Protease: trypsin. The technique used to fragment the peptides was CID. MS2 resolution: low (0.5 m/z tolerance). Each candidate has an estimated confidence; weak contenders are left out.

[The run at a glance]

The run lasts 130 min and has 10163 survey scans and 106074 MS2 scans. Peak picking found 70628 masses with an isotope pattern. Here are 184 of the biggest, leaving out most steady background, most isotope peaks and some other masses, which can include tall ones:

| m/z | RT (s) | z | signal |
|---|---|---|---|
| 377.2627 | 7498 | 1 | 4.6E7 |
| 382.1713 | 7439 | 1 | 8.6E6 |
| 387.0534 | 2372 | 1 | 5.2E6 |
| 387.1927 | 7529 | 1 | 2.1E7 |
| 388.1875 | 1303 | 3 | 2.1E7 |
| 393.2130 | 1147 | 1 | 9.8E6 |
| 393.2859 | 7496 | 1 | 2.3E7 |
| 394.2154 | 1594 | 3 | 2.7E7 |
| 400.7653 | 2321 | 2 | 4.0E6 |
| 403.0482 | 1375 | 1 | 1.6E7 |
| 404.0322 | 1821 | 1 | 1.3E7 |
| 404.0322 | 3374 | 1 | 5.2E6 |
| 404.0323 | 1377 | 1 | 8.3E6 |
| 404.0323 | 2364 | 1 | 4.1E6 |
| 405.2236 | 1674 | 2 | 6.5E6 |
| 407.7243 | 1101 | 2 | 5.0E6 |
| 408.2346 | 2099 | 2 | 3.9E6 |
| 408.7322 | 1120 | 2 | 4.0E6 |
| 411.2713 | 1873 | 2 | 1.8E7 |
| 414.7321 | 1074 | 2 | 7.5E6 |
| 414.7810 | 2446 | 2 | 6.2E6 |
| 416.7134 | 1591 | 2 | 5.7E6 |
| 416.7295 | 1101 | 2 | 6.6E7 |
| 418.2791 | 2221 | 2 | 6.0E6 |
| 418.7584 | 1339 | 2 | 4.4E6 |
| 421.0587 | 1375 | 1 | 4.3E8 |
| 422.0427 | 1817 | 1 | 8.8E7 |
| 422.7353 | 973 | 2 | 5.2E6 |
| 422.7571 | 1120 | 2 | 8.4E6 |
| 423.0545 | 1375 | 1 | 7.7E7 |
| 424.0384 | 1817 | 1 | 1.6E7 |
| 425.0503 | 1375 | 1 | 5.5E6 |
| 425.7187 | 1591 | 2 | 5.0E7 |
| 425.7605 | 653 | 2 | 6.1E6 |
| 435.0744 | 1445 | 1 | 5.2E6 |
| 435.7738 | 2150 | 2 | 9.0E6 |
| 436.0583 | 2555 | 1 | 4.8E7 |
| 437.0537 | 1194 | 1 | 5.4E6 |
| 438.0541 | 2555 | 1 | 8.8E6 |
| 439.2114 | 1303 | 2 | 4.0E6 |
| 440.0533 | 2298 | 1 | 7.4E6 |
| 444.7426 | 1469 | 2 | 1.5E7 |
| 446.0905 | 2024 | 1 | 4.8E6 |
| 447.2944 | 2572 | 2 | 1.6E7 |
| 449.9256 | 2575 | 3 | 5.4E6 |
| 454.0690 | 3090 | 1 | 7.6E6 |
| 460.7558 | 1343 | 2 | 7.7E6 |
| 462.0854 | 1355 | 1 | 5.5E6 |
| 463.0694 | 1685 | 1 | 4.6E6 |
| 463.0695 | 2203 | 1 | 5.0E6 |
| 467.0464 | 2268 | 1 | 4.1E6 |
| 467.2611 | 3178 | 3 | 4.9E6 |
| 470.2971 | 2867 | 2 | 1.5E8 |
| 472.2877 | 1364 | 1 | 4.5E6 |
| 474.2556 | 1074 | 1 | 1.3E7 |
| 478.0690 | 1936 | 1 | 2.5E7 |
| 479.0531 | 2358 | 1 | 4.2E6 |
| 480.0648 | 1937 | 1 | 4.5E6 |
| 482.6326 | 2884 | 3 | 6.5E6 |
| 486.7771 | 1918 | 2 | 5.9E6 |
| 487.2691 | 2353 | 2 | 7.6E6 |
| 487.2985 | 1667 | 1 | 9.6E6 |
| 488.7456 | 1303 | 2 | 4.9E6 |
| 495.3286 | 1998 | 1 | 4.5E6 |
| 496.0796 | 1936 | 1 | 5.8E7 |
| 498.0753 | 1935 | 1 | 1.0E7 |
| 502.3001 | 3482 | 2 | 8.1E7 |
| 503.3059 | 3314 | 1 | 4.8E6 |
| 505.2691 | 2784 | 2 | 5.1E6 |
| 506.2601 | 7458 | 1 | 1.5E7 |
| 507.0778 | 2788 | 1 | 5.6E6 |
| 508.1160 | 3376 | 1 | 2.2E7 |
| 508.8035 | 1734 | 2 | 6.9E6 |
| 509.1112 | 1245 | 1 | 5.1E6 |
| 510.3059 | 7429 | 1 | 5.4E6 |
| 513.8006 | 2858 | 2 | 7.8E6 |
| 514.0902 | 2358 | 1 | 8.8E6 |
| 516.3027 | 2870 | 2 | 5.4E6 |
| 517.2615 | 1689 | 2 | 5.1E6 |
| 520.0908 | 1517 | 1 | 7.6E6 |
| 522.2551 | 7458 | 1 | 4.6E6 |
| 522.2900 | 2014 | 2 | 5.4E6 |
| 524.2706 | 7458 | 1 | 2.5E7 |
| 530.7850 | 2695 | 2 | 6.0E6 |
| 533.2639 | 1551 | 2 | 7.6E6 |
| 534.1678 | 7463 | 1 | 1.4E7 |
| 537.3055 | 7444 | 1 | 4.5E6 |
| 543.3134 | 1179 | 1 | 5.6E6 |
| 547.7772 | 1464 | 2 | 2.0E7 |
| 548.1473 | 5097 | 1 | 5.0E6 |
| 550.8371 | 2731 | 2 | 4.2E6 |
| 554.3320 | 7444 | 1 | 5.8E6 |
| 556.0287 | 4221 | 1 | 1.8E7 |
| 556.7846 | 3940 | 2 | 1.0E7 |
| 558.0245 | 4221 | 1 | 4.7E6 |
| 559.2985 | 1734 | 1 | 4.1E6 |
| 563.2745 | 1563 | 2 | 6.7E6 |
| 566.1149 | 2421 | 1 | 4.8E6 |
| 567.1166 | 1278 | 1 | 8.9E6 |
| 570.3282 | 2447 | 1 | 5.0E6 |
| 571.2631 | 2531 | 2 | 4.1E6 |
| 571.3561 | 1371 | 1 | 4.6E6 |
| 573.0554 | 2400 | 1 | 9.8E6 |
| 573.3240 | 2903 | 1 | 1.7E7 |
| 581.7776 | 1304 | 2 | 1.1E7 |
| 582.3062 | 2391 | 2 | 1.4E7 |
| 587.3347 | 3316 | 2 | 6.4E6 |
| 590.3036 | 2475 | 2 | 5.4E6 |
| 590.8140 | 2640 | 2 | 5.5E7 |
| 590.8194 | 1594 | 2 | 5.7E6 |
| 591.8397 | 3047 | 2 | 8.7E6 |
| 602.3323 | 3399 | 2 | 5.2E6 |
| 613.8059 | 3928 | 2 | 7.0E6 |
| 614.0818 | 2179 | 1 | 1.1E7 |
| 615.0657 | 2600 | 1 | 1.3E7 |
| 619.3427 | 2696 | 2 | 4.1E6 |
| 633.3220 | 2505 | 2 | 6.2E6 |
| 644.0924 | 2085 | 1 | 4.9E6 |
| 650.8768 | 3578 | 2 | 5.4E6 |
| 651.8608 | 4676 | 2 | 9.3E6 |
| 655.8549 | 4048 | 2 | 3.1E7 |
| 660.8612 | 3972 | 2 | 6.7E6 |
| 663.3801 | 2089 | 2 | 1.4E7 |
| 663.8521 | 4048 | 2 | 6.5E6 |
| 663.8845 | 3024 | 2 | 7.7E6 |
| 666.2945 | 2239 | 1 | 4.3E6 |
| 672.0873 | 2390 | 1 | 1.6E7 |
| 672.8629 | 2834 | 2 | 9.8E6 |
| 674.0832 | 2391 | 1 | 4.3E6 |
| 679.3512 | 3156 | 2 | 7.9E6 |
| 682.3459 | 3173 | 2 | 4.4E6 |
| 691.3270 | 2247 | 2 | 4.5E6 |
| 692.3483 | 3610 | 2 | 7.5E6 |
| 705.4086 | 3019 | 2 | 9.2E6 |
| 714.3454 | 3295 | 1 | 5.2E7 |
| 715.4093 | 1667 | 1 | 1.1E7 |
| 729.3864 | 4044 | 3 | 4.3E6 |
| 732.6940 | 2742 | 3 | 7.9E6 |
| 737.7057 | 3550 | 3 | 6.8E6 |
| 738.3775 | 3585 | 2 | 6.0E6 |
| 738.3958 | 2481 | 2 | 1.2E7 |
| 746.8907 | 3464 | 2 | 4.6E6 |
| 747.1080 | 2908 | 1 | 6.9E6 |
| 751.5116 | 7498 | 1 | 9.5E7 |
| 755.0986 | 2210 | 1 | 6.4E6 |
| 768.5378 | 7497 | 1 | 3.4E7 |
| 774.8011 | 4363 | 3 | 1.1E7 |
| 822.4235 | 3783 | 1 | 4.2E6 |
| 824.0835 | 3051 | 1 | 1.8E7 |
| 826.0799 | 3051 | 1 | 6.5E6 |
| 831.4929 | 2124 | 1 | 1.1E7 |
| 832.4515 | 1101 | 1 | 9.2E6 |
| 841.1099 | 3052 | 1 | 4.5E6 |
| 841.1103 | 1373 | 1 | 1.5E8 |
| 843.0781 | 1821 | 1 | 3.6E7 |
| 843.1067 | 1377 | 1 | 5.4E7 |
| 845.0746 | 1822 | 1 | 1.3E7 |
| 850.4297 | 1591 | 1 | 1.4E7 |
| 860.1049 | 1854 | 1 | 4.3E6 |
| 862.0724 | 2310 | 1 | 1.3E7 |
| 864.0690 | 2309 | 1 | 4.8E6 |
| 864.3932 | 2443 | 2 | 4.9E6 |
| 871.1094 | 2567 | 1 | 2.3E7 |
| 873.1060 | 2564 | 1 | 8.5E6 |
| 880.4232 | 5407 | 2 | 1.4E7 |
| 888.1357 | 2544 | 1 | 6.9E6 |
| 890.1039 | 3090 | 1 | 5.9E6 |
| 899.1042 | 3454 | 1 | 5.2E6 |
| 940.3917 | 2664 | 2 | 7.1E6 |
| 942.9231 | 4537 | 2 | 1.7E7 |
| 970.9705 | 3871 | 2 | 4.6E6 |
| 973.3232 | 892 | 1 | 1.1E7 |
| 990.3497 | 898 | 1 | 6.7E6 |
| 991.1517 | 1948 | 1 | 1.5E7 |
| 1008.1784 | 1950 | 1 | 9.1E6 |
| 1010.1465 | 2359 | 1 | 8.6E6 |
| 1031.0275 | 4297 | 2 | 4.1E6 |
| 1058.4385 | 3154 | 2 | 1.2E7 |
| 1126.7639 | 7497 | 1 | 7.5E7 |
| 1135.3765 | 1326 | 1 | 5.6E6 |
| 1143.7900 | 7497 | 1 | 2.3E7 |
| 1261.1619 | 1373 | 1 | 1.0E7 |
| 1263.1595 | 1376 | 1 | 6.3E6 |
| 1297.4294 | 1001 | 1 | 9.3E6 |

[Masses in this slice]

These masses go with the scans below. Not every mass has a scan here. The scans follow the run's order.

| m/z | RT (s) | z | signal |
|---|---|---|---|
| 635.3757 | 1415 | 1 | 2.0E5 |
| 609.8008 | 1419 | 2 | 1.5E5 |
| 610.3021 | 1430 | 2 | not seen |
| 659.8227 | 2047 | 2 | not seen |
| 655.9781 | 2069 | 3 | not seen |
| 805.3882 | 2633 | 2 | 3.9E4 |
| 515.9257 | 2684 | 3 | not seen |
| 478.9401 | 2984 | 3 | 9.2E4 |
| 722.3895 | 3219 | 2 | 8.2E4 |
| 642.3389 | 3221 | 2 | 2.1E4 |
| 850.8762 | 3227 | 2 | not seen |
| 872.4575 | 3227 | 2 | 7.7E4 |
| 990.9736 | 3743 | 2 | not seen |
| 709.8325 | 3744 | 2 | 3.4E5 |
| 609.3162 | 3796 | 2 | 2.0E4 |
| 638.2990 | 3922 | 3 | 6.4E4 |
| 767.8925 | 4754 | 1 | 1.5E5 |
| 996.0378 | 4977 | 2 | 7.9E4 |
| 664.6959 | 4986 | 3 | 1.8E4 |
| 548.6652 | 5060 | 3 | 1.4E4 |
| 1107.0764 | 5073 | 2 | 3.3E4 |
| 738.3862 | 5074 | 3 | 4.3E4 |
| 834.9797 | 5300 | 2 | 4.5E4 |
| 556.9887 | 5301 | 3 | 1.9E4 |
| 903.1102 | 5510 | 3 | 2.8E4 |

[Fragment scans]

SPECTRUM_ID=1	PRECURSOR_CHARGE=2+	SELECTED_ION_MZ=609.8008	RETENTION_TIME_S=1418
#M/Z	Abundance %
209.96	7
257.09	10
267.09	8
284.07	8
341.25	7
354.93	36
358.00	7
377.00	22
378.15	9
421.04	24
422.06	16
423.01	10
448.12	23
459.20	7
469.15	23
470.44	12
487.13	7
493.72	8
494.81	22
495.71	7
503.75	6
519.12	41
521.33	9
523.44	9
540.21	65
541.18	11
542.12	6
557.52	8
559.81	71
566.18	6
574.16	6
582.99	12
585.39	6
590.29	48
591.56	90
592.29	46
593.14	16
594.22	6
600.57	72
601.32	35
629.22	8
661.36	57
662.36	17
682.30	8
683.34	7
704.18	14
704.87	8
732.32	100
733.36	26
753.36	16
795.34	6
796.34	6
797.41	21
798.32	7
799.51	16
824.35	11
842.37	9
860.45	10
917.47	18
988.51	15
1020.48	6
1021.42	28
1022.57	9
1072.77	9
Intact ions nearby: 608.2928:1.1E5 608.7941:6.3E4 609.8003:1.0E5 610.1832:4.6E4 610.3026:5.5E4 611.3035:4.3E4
Annotated peaks:
y3	377.00
y4	448.12
y5	519.12
y6	590.29
y7	661.36
y8	732.32
y9	860.45
y10	917.47
y11	988.51
y11^2	494.81
b5	487.13
b7	629.22
b10	842.37
b3-H2O	284.07
b4-H2O	341.25
b5-H2O	469.15
b6-H2O	540.21
b8-H2O	682.30
b9-H2O	753.36
b10-H2O	824.35
parent-H2O^2	600.57
y7 iso1	662.36
y8 iso1	733.36
Sequences that fit:
1. ETAGQAAAAATEK: confident

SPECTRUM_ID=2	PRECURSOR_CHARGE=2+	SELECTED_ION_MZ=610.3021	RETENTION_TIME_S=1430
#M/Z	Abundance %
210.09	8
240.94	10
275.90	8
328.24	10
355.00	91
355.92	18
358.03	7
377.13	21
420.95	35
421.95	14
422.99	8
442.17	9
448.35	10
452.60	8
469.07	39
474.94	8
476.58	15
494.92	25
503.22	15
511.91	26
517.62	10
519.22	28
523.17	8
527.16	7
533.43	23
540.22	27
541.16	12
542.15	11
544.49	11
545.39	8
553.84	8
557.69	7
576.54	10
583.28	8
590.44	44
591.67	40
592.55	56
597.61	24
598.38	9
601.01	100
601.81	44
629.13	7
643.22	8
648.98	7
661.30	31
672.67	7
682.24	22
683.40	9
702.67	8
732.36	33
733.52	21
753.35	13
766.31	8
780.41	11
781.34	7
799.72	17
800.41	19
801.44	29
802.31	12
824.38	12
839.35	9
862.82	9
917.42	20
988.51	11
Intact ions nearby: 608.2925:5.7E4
Annotated peaks:
y3	377.13
y5	519.22
y6	590.44
y7	661.30
y8	732.36
y10	917.42
y11	988.51
y11^2	494.92
b7	629.13
b5-H2O	469.07
b6-H2O	540.22
b8-H2O	682.24
b9-H2O	753.35
b10-H2O	824.38
parent-H2O^2	601.01
b8-H2O iso1	683.40
Sequences that fit:
1. ETAGQAAAAATEK with an M+1 precursor: confident

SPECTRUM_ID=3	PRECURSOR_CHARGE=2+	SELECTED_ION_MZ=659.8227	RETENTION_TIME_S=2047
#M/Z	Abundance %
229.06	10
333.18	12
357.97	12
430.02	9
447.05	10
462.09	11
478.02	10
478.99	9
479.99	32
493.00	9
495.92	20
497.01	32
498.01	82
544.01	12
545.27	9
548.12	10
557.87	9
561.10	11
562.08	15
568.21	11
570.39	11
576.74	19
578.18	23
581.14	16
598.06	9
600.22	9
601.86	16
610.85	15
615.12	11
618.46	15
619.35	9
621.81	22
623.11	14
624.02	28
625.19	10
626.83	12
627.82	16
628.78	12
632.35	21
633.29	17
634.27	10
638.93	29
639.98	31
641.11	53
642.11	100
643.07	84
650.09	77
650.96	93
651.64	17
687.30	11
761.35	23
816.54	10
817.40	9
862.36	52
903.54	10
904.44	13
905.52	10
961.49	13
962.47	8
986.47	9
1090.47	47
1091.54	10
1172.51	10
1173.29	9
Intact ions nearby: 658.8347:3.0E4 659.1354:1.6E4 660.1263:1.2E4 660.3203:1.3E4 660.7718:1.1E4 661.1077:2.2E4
Annotated peaks:
y3	333.18
y4	462.09
y5	561.10
y6	632.35
y7	761.35
y8	862.36
y9	961.49
y10	1090.47
b2	229.06
b3	357.97
b6	687.30
b9	986.47
b11	1172.51
parent-H2O^2	650.96
y9 iso1	962.47
y10 iso1	1091.54
Sequences that fit:
1. VEEVTEAVEGEK: confident

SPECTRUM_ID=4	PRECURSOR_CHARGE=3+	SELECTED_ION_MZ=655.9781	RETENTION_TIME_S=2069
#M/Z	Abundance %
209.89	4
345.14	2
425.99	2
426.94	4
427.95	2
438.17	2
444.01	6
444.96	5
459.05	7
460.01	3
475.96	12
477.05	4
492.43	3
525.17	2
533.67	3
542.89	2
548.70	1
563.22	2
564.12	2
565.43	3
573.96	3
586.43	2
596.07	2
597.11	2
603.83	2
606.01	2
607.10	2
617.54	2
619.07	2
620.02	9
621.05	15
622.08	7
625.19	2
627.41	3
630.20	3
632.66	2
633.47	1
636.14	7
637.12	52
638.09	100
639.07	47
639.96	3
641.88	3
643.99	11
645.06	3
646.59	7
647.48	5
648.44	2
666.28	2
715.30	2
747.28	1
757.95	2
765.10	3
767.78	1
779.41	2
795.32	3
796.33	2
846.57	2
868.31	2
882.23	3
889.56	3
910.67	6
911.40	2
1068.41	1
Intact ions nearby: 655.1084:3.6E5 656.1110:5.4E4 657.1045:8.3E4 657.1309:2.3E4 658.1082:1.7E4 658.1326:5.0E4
Annotated peaks:
y3	438.17
y6	795.32
y7	882.23
y16^2	889.56
y17-H2O^3	621.05
b5-H2O	475.96
b5-H2O iso1	477.05
y6 iso1	796.33
Sequences that fit:
1. STPAHSSPAFTSEEVYQK: fairly confident

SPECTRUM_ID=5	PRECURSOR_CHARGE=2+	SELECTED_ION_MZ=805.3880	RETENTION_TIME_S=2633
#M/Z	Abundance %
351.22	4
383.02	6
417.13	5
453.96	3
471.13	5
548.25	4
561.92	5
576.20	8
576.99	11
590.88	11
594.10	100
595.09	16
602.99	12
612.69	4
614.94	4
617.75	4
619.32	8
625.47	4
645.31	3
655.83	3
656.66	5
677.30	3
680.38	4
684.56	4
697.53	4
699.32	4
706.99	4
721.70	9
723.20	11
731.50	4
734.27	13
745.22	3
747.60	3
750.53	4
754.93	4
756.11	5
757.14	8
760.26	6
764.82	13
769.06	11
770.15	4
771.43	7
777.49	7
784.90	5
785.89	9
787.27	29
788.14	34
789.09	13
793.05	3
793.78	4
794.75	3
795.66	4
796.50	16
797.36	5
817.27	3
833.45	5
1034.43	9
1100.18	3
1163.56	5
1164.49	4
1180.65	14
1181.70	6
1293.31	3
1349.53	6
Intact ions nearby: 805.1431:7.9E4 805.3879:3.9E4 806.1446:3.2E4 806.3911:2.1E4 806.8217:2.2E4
Annotated peaks:
y7	619.32
y8	734.27
y9	833.45
y11	1034.43
y12	1163.56
b5	576.20
b6-H2O	645.31
b7-NH3	760.26
a5	548.25
parent-H2O^2	796.50
Sequences that fit:
1. FLGEESNVDTTVGGGK: fairly confident

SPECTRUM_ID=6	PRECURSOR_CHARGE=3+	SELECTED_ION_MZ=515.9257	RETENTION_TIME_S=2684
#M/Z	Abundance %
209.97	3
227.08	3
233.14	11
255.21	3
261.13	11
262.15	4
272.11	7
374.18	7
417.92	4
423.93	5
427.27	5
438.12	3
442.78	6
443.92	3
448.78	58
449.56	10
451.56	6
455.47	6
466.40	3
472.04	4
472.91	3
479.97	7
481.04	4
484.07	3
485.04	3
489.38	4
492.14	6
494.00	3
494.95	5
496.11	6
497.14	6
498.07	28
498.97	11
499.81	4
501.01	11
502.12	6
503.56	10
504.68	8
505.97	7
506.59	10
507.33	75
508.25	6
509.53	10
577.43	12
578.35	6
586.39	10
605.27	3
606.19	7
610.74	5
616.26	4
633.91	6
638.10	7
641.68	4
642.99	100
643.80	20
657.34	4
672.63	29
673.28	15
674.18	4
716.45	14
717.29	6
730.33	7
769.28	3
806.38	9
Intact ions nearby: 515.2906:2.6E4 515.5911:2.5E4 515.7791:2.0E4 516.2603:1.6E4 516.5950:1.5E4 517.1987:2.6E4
Annotated peaks:
y11^2	642.99
b2	261.13
a2	233.14
y10^2 or b5-NH3	586.39
b6 or y12^2	716.45
Sequences that fit:
1. LFIQTIDADHEDK with an M+1 precursor: fairly confident

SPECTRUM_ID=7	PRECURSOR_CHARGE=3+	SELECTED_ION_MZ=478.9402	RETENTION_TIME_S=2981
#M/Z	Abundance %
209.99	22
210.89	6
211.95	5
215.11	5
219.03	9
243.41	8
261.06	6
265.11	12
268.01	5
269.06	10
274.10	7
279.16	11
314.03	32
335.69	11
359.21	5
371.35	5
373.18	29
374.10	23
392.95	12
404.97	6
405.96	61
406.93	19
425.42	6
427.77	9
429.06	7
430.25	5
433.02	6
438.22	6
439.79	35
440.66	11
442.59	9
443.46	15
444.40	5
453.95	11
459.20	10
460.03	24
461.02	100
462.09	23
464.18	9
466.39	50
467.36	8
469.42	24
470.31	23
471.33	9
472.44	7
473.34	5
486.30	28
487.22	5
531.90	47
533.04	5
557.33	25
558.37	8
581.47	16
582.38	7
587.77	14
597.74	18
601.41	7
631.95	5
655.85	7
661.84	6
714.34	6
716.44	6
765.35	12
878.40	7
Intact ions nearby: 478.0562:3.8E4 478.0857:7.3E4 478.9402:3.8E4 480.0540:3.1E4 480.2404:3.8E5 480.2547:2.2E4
Annotated peaks:
y2	274.10
y3	373.18
y4	486.30
y5	557.33
y5^2	279.16
y6^2	335.69
y7^2	371.35
b8	765.35
b9	878.40
b9^2	439.79
b11^2	531.90
b12^2	581.47
b10-H2O^2	466.39
y4 iso1	487.22
y5 iso1	558.37
Sequences that fit:
1. SLHPSDGALALVVR: fairly confident

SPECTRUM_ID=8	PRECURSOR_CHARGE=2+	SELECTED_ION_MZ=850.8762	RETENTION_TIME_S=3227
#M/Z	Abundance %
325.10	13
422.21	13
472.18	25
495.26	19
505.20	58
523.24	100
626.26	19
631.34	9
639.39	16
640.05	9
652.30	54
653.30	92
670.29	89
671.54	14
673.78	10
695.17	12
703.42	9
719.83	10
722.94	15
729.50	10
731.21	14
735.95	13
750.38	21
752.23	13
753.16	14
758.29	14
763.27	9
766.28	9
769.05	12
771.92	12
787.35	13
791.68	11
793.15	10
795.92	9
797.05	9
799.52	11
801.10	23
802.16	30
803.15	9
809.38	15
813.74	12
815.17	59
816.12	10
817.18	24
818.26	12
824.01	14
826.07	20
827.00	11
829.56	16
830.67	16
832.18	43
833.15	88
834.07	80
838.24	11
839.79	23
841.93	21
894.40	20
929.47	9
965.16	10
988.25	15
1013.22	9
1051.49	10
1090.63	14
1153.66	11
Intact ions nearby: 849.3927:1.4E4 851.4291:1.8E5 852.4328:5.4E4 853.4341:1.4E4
Annotated peaks: nothing assigned
Sequences that fit: unassigned

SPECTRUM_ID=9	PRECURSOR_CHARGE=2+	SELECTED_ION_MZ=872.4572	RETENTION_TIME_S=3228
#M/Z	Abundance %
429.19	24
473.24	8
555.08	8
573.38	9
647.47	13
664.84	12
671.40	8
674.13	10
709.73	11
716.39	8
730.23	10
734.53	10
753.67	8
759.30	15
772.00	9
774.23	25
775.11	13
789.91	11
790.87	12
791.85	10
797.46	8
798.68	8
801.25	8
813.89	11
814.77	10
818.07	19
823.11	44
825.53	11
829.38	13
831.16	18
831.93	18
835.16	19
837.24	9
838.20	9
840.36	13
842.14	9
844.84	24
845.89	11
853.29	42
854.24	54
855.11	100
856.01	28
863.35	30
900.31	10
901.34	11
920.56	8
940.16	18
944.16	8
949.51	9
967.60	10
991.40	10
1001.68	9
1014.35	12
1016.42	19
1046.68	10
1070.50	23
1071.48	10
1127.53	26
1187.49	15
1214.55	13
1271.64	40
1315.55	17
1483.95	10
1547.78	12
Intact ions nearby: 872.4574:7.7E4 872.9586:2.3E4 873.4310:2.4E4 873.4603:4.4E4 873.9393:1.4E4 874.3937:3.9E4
Annotated peaks:
y5	429.19
y8	759.30
y11	1070.50
y12	1127.53
y13	1214.55
y14	1271.64
y16	1547.78
y17^2	823.11
b4	473.24
b12	1187.49
b13	1315.55
parent-H2O^2	863.35
y11 iso1	1071.48
Sequences that fit:
1. VPLYGSGPTLMAQPAGGK: confident

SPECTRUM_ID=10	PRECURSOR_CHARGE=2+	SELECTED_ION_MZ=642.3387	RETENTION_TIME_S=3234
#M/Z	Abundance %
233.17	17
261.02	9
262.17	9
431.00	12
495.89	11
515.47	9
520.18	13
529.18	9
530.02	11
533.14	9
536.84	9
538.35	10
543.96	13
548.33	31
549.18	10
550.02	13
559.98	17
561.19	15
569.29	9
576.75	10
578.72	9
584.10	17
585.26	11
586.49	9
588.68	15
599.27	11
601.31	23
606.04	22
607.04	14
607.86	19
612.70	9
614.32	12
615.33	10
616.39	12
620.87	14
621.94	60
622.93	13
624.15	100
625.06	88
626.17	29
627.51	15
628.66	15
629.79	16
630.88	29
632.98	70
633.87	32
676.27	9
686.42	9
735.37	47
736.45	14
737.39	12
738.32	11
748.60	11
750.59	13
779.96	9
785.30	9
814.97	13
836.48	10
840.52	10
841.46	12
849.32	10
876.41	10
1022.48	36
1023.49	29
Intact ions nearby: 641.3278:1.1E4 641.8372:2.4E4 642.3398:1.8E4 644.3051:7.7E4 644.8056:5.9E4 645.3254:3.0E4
Annotated peaks:
y7	735.37
y8	836.48
y10	1022.48
b2	261.02
b5	548.33
a2	233.17
a5	520.18
parent-H2O^2	632.98
b5 iso1	549.18
y7 iso1	736.45
y10 iso1	1023.49
Sequences that fit:
1. FIDATPFASSVK with an M+1 precursor: doubtful

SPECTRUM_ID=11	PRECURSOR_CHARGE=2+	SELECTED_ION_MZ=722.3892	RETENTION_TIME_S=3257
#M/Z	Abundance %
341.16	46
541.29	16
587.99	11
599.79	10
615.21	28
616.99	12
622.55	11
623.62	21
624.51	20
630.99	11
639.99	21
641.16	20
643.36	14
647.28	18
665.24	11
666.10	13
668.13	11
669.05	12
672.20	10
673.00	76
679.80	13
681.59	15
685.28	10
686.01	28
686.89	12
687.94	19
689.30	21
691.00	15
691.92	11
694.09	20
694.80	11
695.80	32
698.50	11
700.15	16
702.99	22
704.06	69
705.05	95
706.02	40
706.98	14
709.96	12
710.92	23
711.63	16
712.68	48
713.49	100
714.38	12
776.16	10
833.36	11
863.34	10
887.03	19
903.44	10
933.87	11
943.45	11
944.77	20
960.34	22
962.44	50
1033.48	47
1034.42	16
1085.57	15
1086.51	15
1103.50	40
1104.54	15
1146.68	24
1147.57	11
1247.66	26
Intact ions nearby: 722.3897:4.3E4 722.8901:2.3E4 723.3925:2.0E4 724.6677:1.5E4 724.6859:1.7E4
Annotated peaks:
y3	341.16
y5	541.29
y7	833.36
y8	962.44
y9	1033.48
y10	1146.68
y11	1247.66
y12^2	673.00
b8	903.44
b10	1103.50
b10-H2O	1085.57
parent-H2O^2	713.49
y9 iso1	1034.42
b10 iso1	1104.54
y10 iso1	1147.57
Sequences that fit:
1. VPTLAEEYSLPPK: confident

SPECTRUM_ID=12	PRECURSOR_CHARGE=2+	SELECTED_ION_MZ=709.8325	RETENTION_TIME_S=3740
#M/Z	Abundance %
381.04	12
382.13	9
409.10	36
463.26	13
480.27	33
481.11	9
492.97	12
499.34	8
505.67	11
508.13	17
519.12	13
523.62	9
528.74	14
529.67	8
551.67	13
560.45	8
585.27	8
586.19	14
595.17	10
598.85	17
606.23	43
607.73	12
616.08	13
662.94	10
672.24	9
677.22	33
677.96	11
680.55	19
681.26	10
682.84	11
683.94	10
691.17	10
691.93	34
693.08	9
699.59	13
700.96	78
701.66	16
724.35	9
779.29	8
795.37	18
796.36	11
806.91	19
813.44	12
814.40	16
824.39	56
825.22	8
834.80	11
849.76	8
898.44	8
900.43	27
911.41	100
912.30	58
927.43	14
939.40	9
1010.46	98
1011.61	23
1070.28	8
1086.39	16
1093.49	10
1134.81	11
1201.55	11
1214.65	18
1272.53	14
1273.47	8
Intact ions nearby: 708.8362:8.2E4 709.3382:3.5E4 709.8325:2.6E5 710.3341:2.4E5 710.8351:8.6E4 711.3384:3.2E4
Annotated peaks:
y5	519.12
y6	606.23
y7	677.22
y8	824.39
y9	911.41
y10	1010.46
y10^2	505.67
y12	1214.65
y12^2	607.73
y13^2	681.26
b4	409.10
b5	508.13
b6	595.17
b8	813.44
b9	900.43
b11	1086.39
b12	1201.55
b13	1272.53
b7-H2O	724.35
b8-H2O	795.37
b10-H2O	939.40
a5	480.27
parent-H2O^2	700.96
b8-H2O iso1	796.36
y8 iso1	825.22
y9 iso1	912.30
y10 iso1	1011.61
b13 iso1	1273.47
Sequences that fit:
1. GFGFVSFASGEDAK: confident

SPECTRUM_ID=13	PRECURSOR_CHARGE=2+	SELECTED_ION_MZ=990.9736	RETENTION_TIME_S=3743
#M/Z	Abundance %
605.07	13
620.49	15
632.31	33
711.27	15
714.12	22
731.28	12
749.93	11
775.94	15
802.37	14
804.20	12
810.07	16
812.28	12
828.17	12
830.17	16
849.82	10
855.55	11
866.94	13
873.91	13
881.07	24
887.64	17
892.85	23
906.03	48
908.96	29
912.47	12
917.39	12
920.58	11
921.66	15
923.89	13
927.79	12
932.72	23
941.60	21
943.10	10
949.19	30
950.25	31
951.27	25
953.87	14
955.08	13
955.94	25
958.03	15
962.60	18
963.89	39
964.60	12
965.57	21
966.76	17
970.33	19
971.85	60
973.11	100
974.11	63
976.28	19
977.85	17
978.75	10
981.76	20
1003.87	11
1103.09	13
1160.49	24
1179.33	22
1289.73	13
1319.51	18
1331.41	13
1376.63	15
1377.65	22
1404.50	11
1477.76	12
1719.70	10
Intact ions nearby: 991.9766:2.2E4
Annotated peaks:
y5	632.31
y6	731.28
y7	802.37
y8	917.39
y11	1160.49
y12	1289.73
y13	1376.63
y17^2	906.03
b6	605.07
b12	1179.33
b15	1477.76
b17	1719.70
Sequences that fit:
1. AVLSSFSEGDADAVQELDK: confident

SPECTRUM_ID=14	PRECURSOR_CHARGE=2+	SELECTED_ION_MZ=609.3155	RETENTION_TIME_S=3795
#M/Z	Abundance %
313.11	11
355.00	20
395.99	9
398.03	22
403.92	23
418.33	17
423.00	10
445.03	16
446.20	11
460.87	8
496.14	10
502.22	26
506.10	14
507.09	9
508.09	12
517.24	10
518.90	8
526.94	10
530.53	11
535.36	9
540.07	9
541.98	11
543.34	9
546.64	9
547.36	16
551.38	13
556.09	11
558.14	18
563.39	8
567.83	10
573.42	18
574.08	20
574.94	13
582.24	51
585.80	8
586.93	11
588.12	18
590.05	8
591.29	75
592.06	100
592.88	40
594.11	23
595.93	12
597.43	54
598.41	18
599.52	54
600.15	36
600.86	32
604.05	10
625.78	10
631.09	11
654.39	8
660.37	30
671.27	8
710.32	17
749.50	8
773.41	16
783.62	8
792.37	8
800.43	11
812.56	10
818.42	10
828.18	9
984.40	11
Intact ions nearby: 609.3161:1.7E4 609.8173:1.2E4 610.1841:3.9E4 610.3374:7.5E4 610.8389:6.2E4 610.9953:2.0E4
Annotated peaks:
y4	418.33
y5	547.36
y6	660.37
y7	773.41
b4	445.03
b5	558.14
b6	671.27
b7	800.43
b9	984.40
b6-NH3	654.39
parent-H2O^2	600.15
Sequences that fit:
1. DAEEIIELASK: confident

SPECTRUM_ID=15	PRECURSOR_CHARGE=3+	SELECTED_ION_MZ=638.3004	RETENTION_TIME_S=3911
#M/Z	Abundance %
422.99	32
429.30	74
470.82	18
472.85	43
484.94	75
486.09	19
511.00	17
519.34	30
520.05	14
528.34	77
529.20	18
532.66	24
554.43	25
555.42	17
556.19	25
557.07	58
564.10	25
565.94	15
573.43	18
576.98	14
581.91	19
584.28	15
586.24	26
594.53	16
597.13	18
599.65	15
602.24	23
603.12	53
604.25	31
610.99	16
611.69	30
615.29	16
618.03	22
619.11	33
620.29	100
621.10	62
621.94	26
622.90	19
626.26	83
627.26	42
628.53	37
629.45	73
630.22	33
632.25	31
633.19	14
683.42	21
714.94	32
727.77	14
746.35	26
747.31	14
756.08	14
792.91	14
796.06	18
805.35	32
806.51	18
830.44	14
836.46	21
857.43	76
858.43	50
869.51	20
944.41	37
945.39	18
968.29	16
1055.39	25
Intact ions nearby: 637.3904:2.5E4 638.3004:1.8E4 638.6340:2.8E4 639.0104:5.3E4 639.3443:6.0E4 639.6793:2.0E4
Annotated peaks:
y4	632.25
y6	857.43
y6^2	429.30
y7	944.41
y7^2	472.85
y8^2	554.43
b7	805.35
b8^2	484.94
b9	1055.39
b9^2	528.34
b10^2	576.98
b13^2	796.06
b14^2	869.51
y4-NH3	615.29
b5-H2O	586.24
y4 iso1	633.19
b7 iso1	806.51
y6 iso1	858.43
y7 iso1	945.39
Sequences that fit:
1. HTAFFSNYSPQFYFR with an M+1 precursor: confident

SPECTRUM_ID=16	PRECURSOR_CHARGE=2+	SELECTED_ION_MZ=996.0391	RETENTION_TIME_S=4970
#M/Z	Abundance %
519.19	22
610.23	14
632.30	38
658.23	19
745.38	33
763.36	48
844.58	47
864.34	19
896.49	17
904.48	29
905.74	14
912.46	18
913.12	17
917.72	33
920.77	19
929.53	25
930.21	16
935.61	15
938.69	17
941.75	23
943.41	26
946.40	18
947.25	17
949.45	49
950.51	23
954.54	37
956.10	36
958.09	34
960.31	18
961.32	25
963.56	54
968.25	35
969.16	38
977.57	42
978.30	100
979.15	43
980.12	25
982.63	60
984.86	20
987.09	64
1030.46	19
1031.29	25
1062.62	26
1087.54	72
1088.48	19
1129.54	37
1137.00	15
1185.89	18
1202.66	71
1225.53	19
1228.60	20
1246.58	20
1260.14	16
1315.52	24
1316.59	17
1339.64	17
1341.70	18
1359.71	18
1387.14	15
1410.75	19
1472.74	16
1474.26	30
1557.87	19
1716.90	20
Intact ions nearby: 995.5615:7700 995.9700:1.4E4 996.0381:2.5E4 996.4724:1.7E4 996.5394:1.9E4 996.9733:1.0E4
Annotated peaks:
y5	519.19
y6	632.30
y7	745.38
y8	844.58
y11	1087.54
y12	1202.66
b8	904.48
b12	1246.58
b13	1359.71
b14	1472.74
b16	1716.90
y14-H2O	1410.75
b11-H2O	1129.54
b12-H2O	1228.60
b13-H2O	1341.70
b6-H2O or y13^2	658.23
y9 or b9-H2O	943.41
y10 or b10-H2O	1030.46
parent-H2O^2	987.09
y11 iso1	1088.48
Sequences that fit:
1. SAYIQLLDGSVVLLDEGAK: confident

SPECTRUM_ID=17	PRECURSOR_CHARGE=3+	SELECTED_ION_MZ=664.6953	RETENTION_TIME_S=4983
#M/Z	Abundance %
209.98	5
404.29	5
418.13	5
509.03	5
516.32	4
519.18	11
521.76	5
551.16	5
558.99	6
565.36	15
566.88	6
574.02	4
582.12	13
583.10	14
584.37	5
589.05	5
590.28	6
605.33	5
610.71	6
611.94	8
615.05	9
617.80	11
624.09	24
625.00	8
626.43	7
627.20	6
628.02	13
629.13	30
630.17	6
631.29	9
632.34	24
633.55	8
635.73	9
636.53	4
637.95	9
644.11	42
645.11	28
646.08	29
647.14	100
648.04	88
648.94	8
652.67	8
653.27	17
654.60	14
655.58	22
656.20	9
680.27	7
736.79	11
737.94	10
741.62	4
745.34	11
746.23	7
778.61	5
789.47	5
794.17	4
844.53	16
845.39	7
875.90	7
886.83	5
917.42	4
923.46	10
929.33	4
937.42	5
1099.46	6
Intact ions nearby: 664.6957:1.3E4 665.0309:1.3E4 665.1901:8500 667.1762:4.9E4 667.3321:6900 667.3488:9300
Annotated peaks:
y4	404.29
y5	519.18
y6	632.34
y7	745.34
y8	844.53
b7	789.47
b12^2	624.09
b14^2	736.79
b18^2	923.46
b11-H2O^2	565.36
b12-H2O^2	615.05
y7 iso1	746.23
y8 iso1	845.39
Sequences that fit:
1. SAYIQLLDGSVVLLDEGAK with an M+1 precursor: fairly confident

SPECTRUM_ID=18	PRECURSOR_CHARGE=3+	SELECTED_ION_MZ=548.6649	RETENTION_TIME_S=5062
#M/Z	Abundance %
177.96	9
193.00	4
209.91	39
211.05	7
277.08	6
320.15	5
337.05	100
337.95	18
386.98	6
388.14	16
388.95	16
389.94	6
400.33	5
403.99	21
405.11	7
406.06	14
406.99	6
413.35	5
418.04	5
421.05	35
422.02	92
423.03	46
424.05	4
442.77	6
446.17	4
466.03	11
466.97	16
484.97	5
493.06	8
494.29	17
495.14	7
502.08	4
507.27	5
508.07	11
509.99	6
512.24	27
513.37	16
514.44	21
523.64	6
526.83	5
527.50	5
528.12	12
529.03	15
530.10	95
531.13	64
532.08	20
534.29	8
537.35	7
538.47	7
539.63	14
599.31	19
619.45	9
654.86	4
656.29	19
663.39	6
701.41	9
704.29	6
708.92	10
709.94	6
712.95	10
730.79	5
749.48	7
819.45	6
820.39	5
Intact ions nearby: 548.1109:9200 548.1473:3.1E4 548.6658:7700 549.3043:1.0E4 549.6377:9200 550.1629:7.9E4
Annotated peaks:
y4	406.06
y5	493.06
y6	656.29
y13^2	708.92
b5	534.29
b9^2	494.29
y4-H2O	388.14
b11^2 or a6	619.45
Sequences that fit:
1. LILPPLLNLYSSATK with an M+1 precursor: tentative
2. LM(ox)KLPLLNETLSKK: doubtful
The fragments do not clearly separate these candidates.

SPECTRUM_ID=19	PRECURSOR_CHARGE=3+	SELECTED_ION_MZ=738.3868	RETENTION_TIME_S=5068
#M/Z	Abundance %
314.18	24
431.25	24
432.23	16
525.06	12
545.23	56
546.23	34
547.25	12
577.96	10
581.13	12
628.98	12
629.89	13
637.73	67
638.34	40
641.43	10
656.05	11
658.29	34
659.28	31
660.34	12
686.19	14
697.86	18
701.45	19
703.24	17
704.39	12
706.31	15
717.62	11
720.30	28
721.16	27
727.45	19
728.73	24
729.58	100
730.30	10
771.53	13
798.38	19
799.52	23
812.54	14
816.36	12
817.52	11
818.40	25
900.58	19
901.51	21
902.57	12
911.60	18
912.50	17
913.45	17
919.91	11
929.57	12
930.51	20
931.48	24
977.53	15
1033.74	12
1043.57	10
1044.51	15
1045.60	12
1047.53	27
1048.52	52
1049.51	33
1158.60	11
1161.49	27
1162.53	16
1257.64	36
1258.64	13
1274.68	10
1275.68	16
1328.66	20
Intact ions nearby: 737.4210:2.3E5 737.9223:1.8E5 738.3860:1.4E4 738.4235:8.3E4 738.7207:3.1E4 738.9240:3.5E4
Annotated peaks:
y6	703.24
y7	818.40
y8	931.48
y9	1044.51
y13^2	701.45
y17^2	900.58
b8	812.54
b16^2	799.52
b18^2	919.91
b19^2	977.53
y9 iso1	1045.60
Sequences that fit:
1. WGGLGEVLGGNELIDSQLDIK: fairly confident

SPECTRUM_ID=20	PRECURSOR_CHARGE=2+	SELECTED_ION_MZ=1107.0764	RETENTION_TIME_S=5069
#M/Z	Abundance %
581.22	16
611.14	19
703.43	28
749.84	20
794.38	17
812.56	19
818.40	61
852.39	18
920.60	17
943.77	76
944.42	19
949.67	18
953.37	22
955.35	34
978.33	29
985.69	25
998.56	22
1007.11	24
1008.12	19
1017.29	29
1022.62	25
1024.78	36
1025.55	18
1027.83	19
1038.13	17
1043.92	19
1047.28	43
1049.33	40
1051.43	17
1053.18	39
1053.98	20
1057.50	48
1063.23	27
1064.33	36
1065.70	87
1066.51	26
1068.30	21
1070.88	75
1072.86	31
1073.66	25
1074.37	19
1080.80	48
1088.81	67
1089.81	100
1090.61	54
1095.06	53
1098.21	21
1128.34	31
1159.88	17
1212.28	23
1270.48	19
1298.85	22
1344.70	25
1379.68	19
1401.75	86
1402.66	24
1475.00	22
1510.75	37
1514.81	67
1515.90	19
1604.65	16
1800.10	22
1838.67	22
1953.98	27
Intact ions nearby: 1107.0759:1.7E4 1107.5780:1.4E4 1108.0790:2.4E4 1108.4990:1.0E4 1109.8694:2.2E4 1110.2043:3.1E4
The same neutral mass as scan 19, in a different charge state and at about the same time. The peaks in common include scan 19's b8, y6 and y7.
Annotated peaks:
y6	703.43
y7	818.40
y12	1344.70
y13	1401.75
y14	1514.81
y19^2	985.69
b8	812.56
b15	1510.75
b19	1953.98
b8-H2O	794.38
b9-NH3	852.39
parent-H2O^2	1098.21
y13 iso1	1402.66
y14 iso1	1515.90
Sequences that fit:
1. WGGLGEVLGGNELIDSQLDIK: fairly confident

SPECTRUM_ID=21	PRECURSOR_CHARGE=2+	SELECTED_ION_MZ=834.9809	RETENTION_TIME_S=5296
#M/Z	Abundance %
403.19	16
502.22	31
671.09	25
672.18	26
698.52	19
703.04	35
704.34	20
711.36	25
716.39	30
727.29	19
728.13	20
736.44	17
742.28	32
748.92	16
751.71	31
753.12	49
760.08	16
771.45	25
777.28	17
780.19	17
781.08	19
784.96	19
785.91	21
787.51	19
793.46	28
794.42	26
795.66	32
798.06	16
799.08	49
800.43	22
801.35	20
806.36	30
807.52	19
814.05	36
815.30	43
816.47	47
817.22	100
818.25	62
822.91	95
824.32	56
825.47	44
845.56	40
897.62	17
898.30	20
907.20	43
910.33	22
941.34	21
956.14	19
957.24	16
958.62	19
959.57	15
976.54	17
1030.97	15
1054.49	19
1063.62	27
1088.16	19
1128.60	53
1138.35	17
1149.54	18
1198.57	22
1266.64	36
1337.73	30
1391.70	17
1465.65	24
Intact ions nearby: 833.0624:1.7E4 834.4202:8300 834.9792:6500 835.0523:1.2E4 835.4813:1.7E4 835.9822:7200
Annotated peaks:
y5	403.19
y6	502.22
y8	716.39
y9	845.56
y10	958.62
y12	1128.60
y15^2	742.28
b7	711.36
b8	824.32
b10	1054.49
b12	1266.64
b13	1337.73
b15	1465.65
b8-H2O	806.36
b11-H2O	1149.54
b14-NH3	1391.70
b8-H2O iso1	807.52
Sequences that fit:
1. NAIELGLLETLVAAGGK: confident

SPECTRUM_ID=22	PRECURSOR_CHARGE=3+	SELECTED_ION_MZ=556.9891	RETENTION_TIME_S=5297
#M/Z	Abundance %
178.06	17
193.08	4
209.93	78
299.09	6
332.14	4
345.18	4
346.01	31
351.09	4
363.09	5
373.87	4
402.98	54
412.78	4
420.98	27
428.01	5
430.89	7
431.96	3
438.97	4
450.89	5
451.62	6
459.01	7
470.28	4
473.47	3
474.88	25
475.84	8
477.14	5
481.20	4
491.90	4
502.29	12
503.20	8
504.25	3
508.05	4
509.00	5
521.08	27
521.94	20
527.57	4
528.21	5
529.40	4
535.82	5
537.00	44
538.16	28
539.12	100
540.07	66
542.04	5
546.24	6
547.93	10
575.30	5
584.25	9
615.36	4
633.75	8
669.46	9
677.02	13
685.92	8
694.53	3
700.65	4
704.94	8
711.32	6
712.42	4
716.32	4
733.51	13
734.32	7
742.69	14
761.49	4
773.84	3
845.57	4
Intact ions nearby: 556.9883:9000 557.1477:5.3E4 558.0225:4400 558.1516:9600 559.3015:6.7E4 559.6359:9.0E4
The same neutral mass as scan 21, at another charge and at about the same time. The peaks in common include that scan's b7, y5, y6, y8, y9 and y15^2.
Annotated peaks:
y4	332.14
y5	402.98
y6	502.29
y7	615.36
y8	716.32
y9	845.57
y14^2	685.92
y15^2	742.69
b3	299.09
b7	711.32
b11^2	584.25
b13^2	669.46
b14^2	704.94
y14-H2O^2	677.02
b15^2 or y15-H2O^2	733.51
Sequences that fit:
1. NAIELGLLETLVAAGGK: confident

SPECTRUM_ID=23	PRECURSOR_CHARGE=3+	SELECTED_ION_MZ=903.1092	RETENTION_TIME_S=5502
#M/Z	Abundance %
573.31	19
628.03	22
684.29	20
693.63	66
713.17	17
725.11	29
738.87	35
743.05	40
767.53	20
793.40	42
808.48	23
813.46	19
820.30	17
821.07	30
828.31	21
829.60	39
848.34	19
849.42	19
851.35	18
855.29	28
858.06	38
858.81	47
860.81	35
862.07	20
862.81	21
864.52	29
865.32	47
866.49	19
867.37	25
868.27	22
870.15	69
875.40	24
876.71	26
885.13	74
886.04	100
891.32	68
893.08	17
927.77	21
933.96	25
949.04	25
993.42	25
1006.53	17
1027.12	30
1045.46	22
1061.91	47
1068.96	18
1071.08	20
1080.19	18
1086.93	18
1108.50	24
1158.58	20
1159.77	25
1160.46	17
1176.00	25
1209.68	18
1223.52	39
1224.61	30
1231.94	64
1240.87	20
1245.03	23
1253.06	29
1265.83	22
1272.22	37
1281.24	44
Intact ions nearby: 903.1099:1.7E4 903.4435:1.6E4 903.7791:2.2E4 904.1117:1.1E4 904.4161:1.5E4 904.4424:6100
Annotated peaks:
y7	793.40
y8	864.52
y9	993.42
y11	1223.52
y23^2	1240.87
b5	573.31
b10	1045.46
b11	1158.58
b13^2	693.63
b14^2	743.05
b15^2	808.48
b16^2	858.06
b20^2	1080.19
b21^2	1108.50
b24^2	1281.24
b12-H2O^2	628.03
b24-H2O^2	1272.22
Sequences that fit:
1. VQTDESTGNILNLVMVEADEGTMLK: fairly confident

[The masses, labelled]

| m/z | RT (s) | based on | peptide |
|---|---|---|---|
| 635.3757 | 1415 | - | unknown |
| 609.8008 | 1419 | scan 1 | ETAGQAAAAATEK |
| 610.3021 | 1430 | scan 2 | ETAGQAAAAATEK with an M+1 precursor |
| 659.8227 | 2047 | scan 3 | VEEVTEAVEGEK |
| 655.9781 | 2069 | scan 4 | STPAHSSPAFTSEEVYQK |
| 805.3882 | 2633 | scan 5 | FLGEESNVDTTVGGGK |
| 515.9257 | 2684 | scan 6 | LFIQTIDADHEDK with an M+1 precursor |
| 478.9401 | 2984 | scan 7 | SLHPSDGALALVVR |
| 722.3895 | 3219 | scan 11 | VPTLAEEYSLPPK |
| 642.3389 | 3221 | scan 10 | FIDATPFASSVK with an M+1 precursor (only a guess) |
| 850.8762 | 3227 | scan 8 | unknown |
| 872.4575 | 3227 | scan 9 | VPLYGSGPTLMAQPAGGK |
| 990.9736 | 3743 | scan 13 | AVLSSFSEGDADAVQELDK |
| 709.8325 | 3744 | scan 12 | GFGFVSFASGEDAK |
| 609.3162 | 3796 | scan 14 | DAEEIIELASK |
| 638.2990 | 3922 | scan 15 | HTAFFSNYSPQFYFR with an M+1 precursor |
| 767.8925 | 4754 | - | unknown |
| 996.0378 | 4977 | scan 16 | SAYIQLLDGSVVLLDEGAK |
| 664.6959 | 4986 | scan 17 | SAYIQLLDGSVVLLDEGAK with an M+1 precursor |
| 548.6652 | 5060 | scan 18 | LILPPLLNLYSSATK with an M+1 precursor (uncertain) |
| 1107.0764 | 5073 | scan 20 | WGGLGEVLGGNELIDSQLDIK |
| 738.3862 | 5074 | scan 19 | WGGLGEVLGGNELIDSQLDIK |
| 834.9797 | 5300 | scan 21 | NAIELGLLETLVAAGGK |
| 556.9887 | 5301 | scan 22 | NAIELGLLETLVAAGGK |
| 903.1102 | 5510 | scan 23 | VQTDESTGNILNLVMVEADEGTMLK |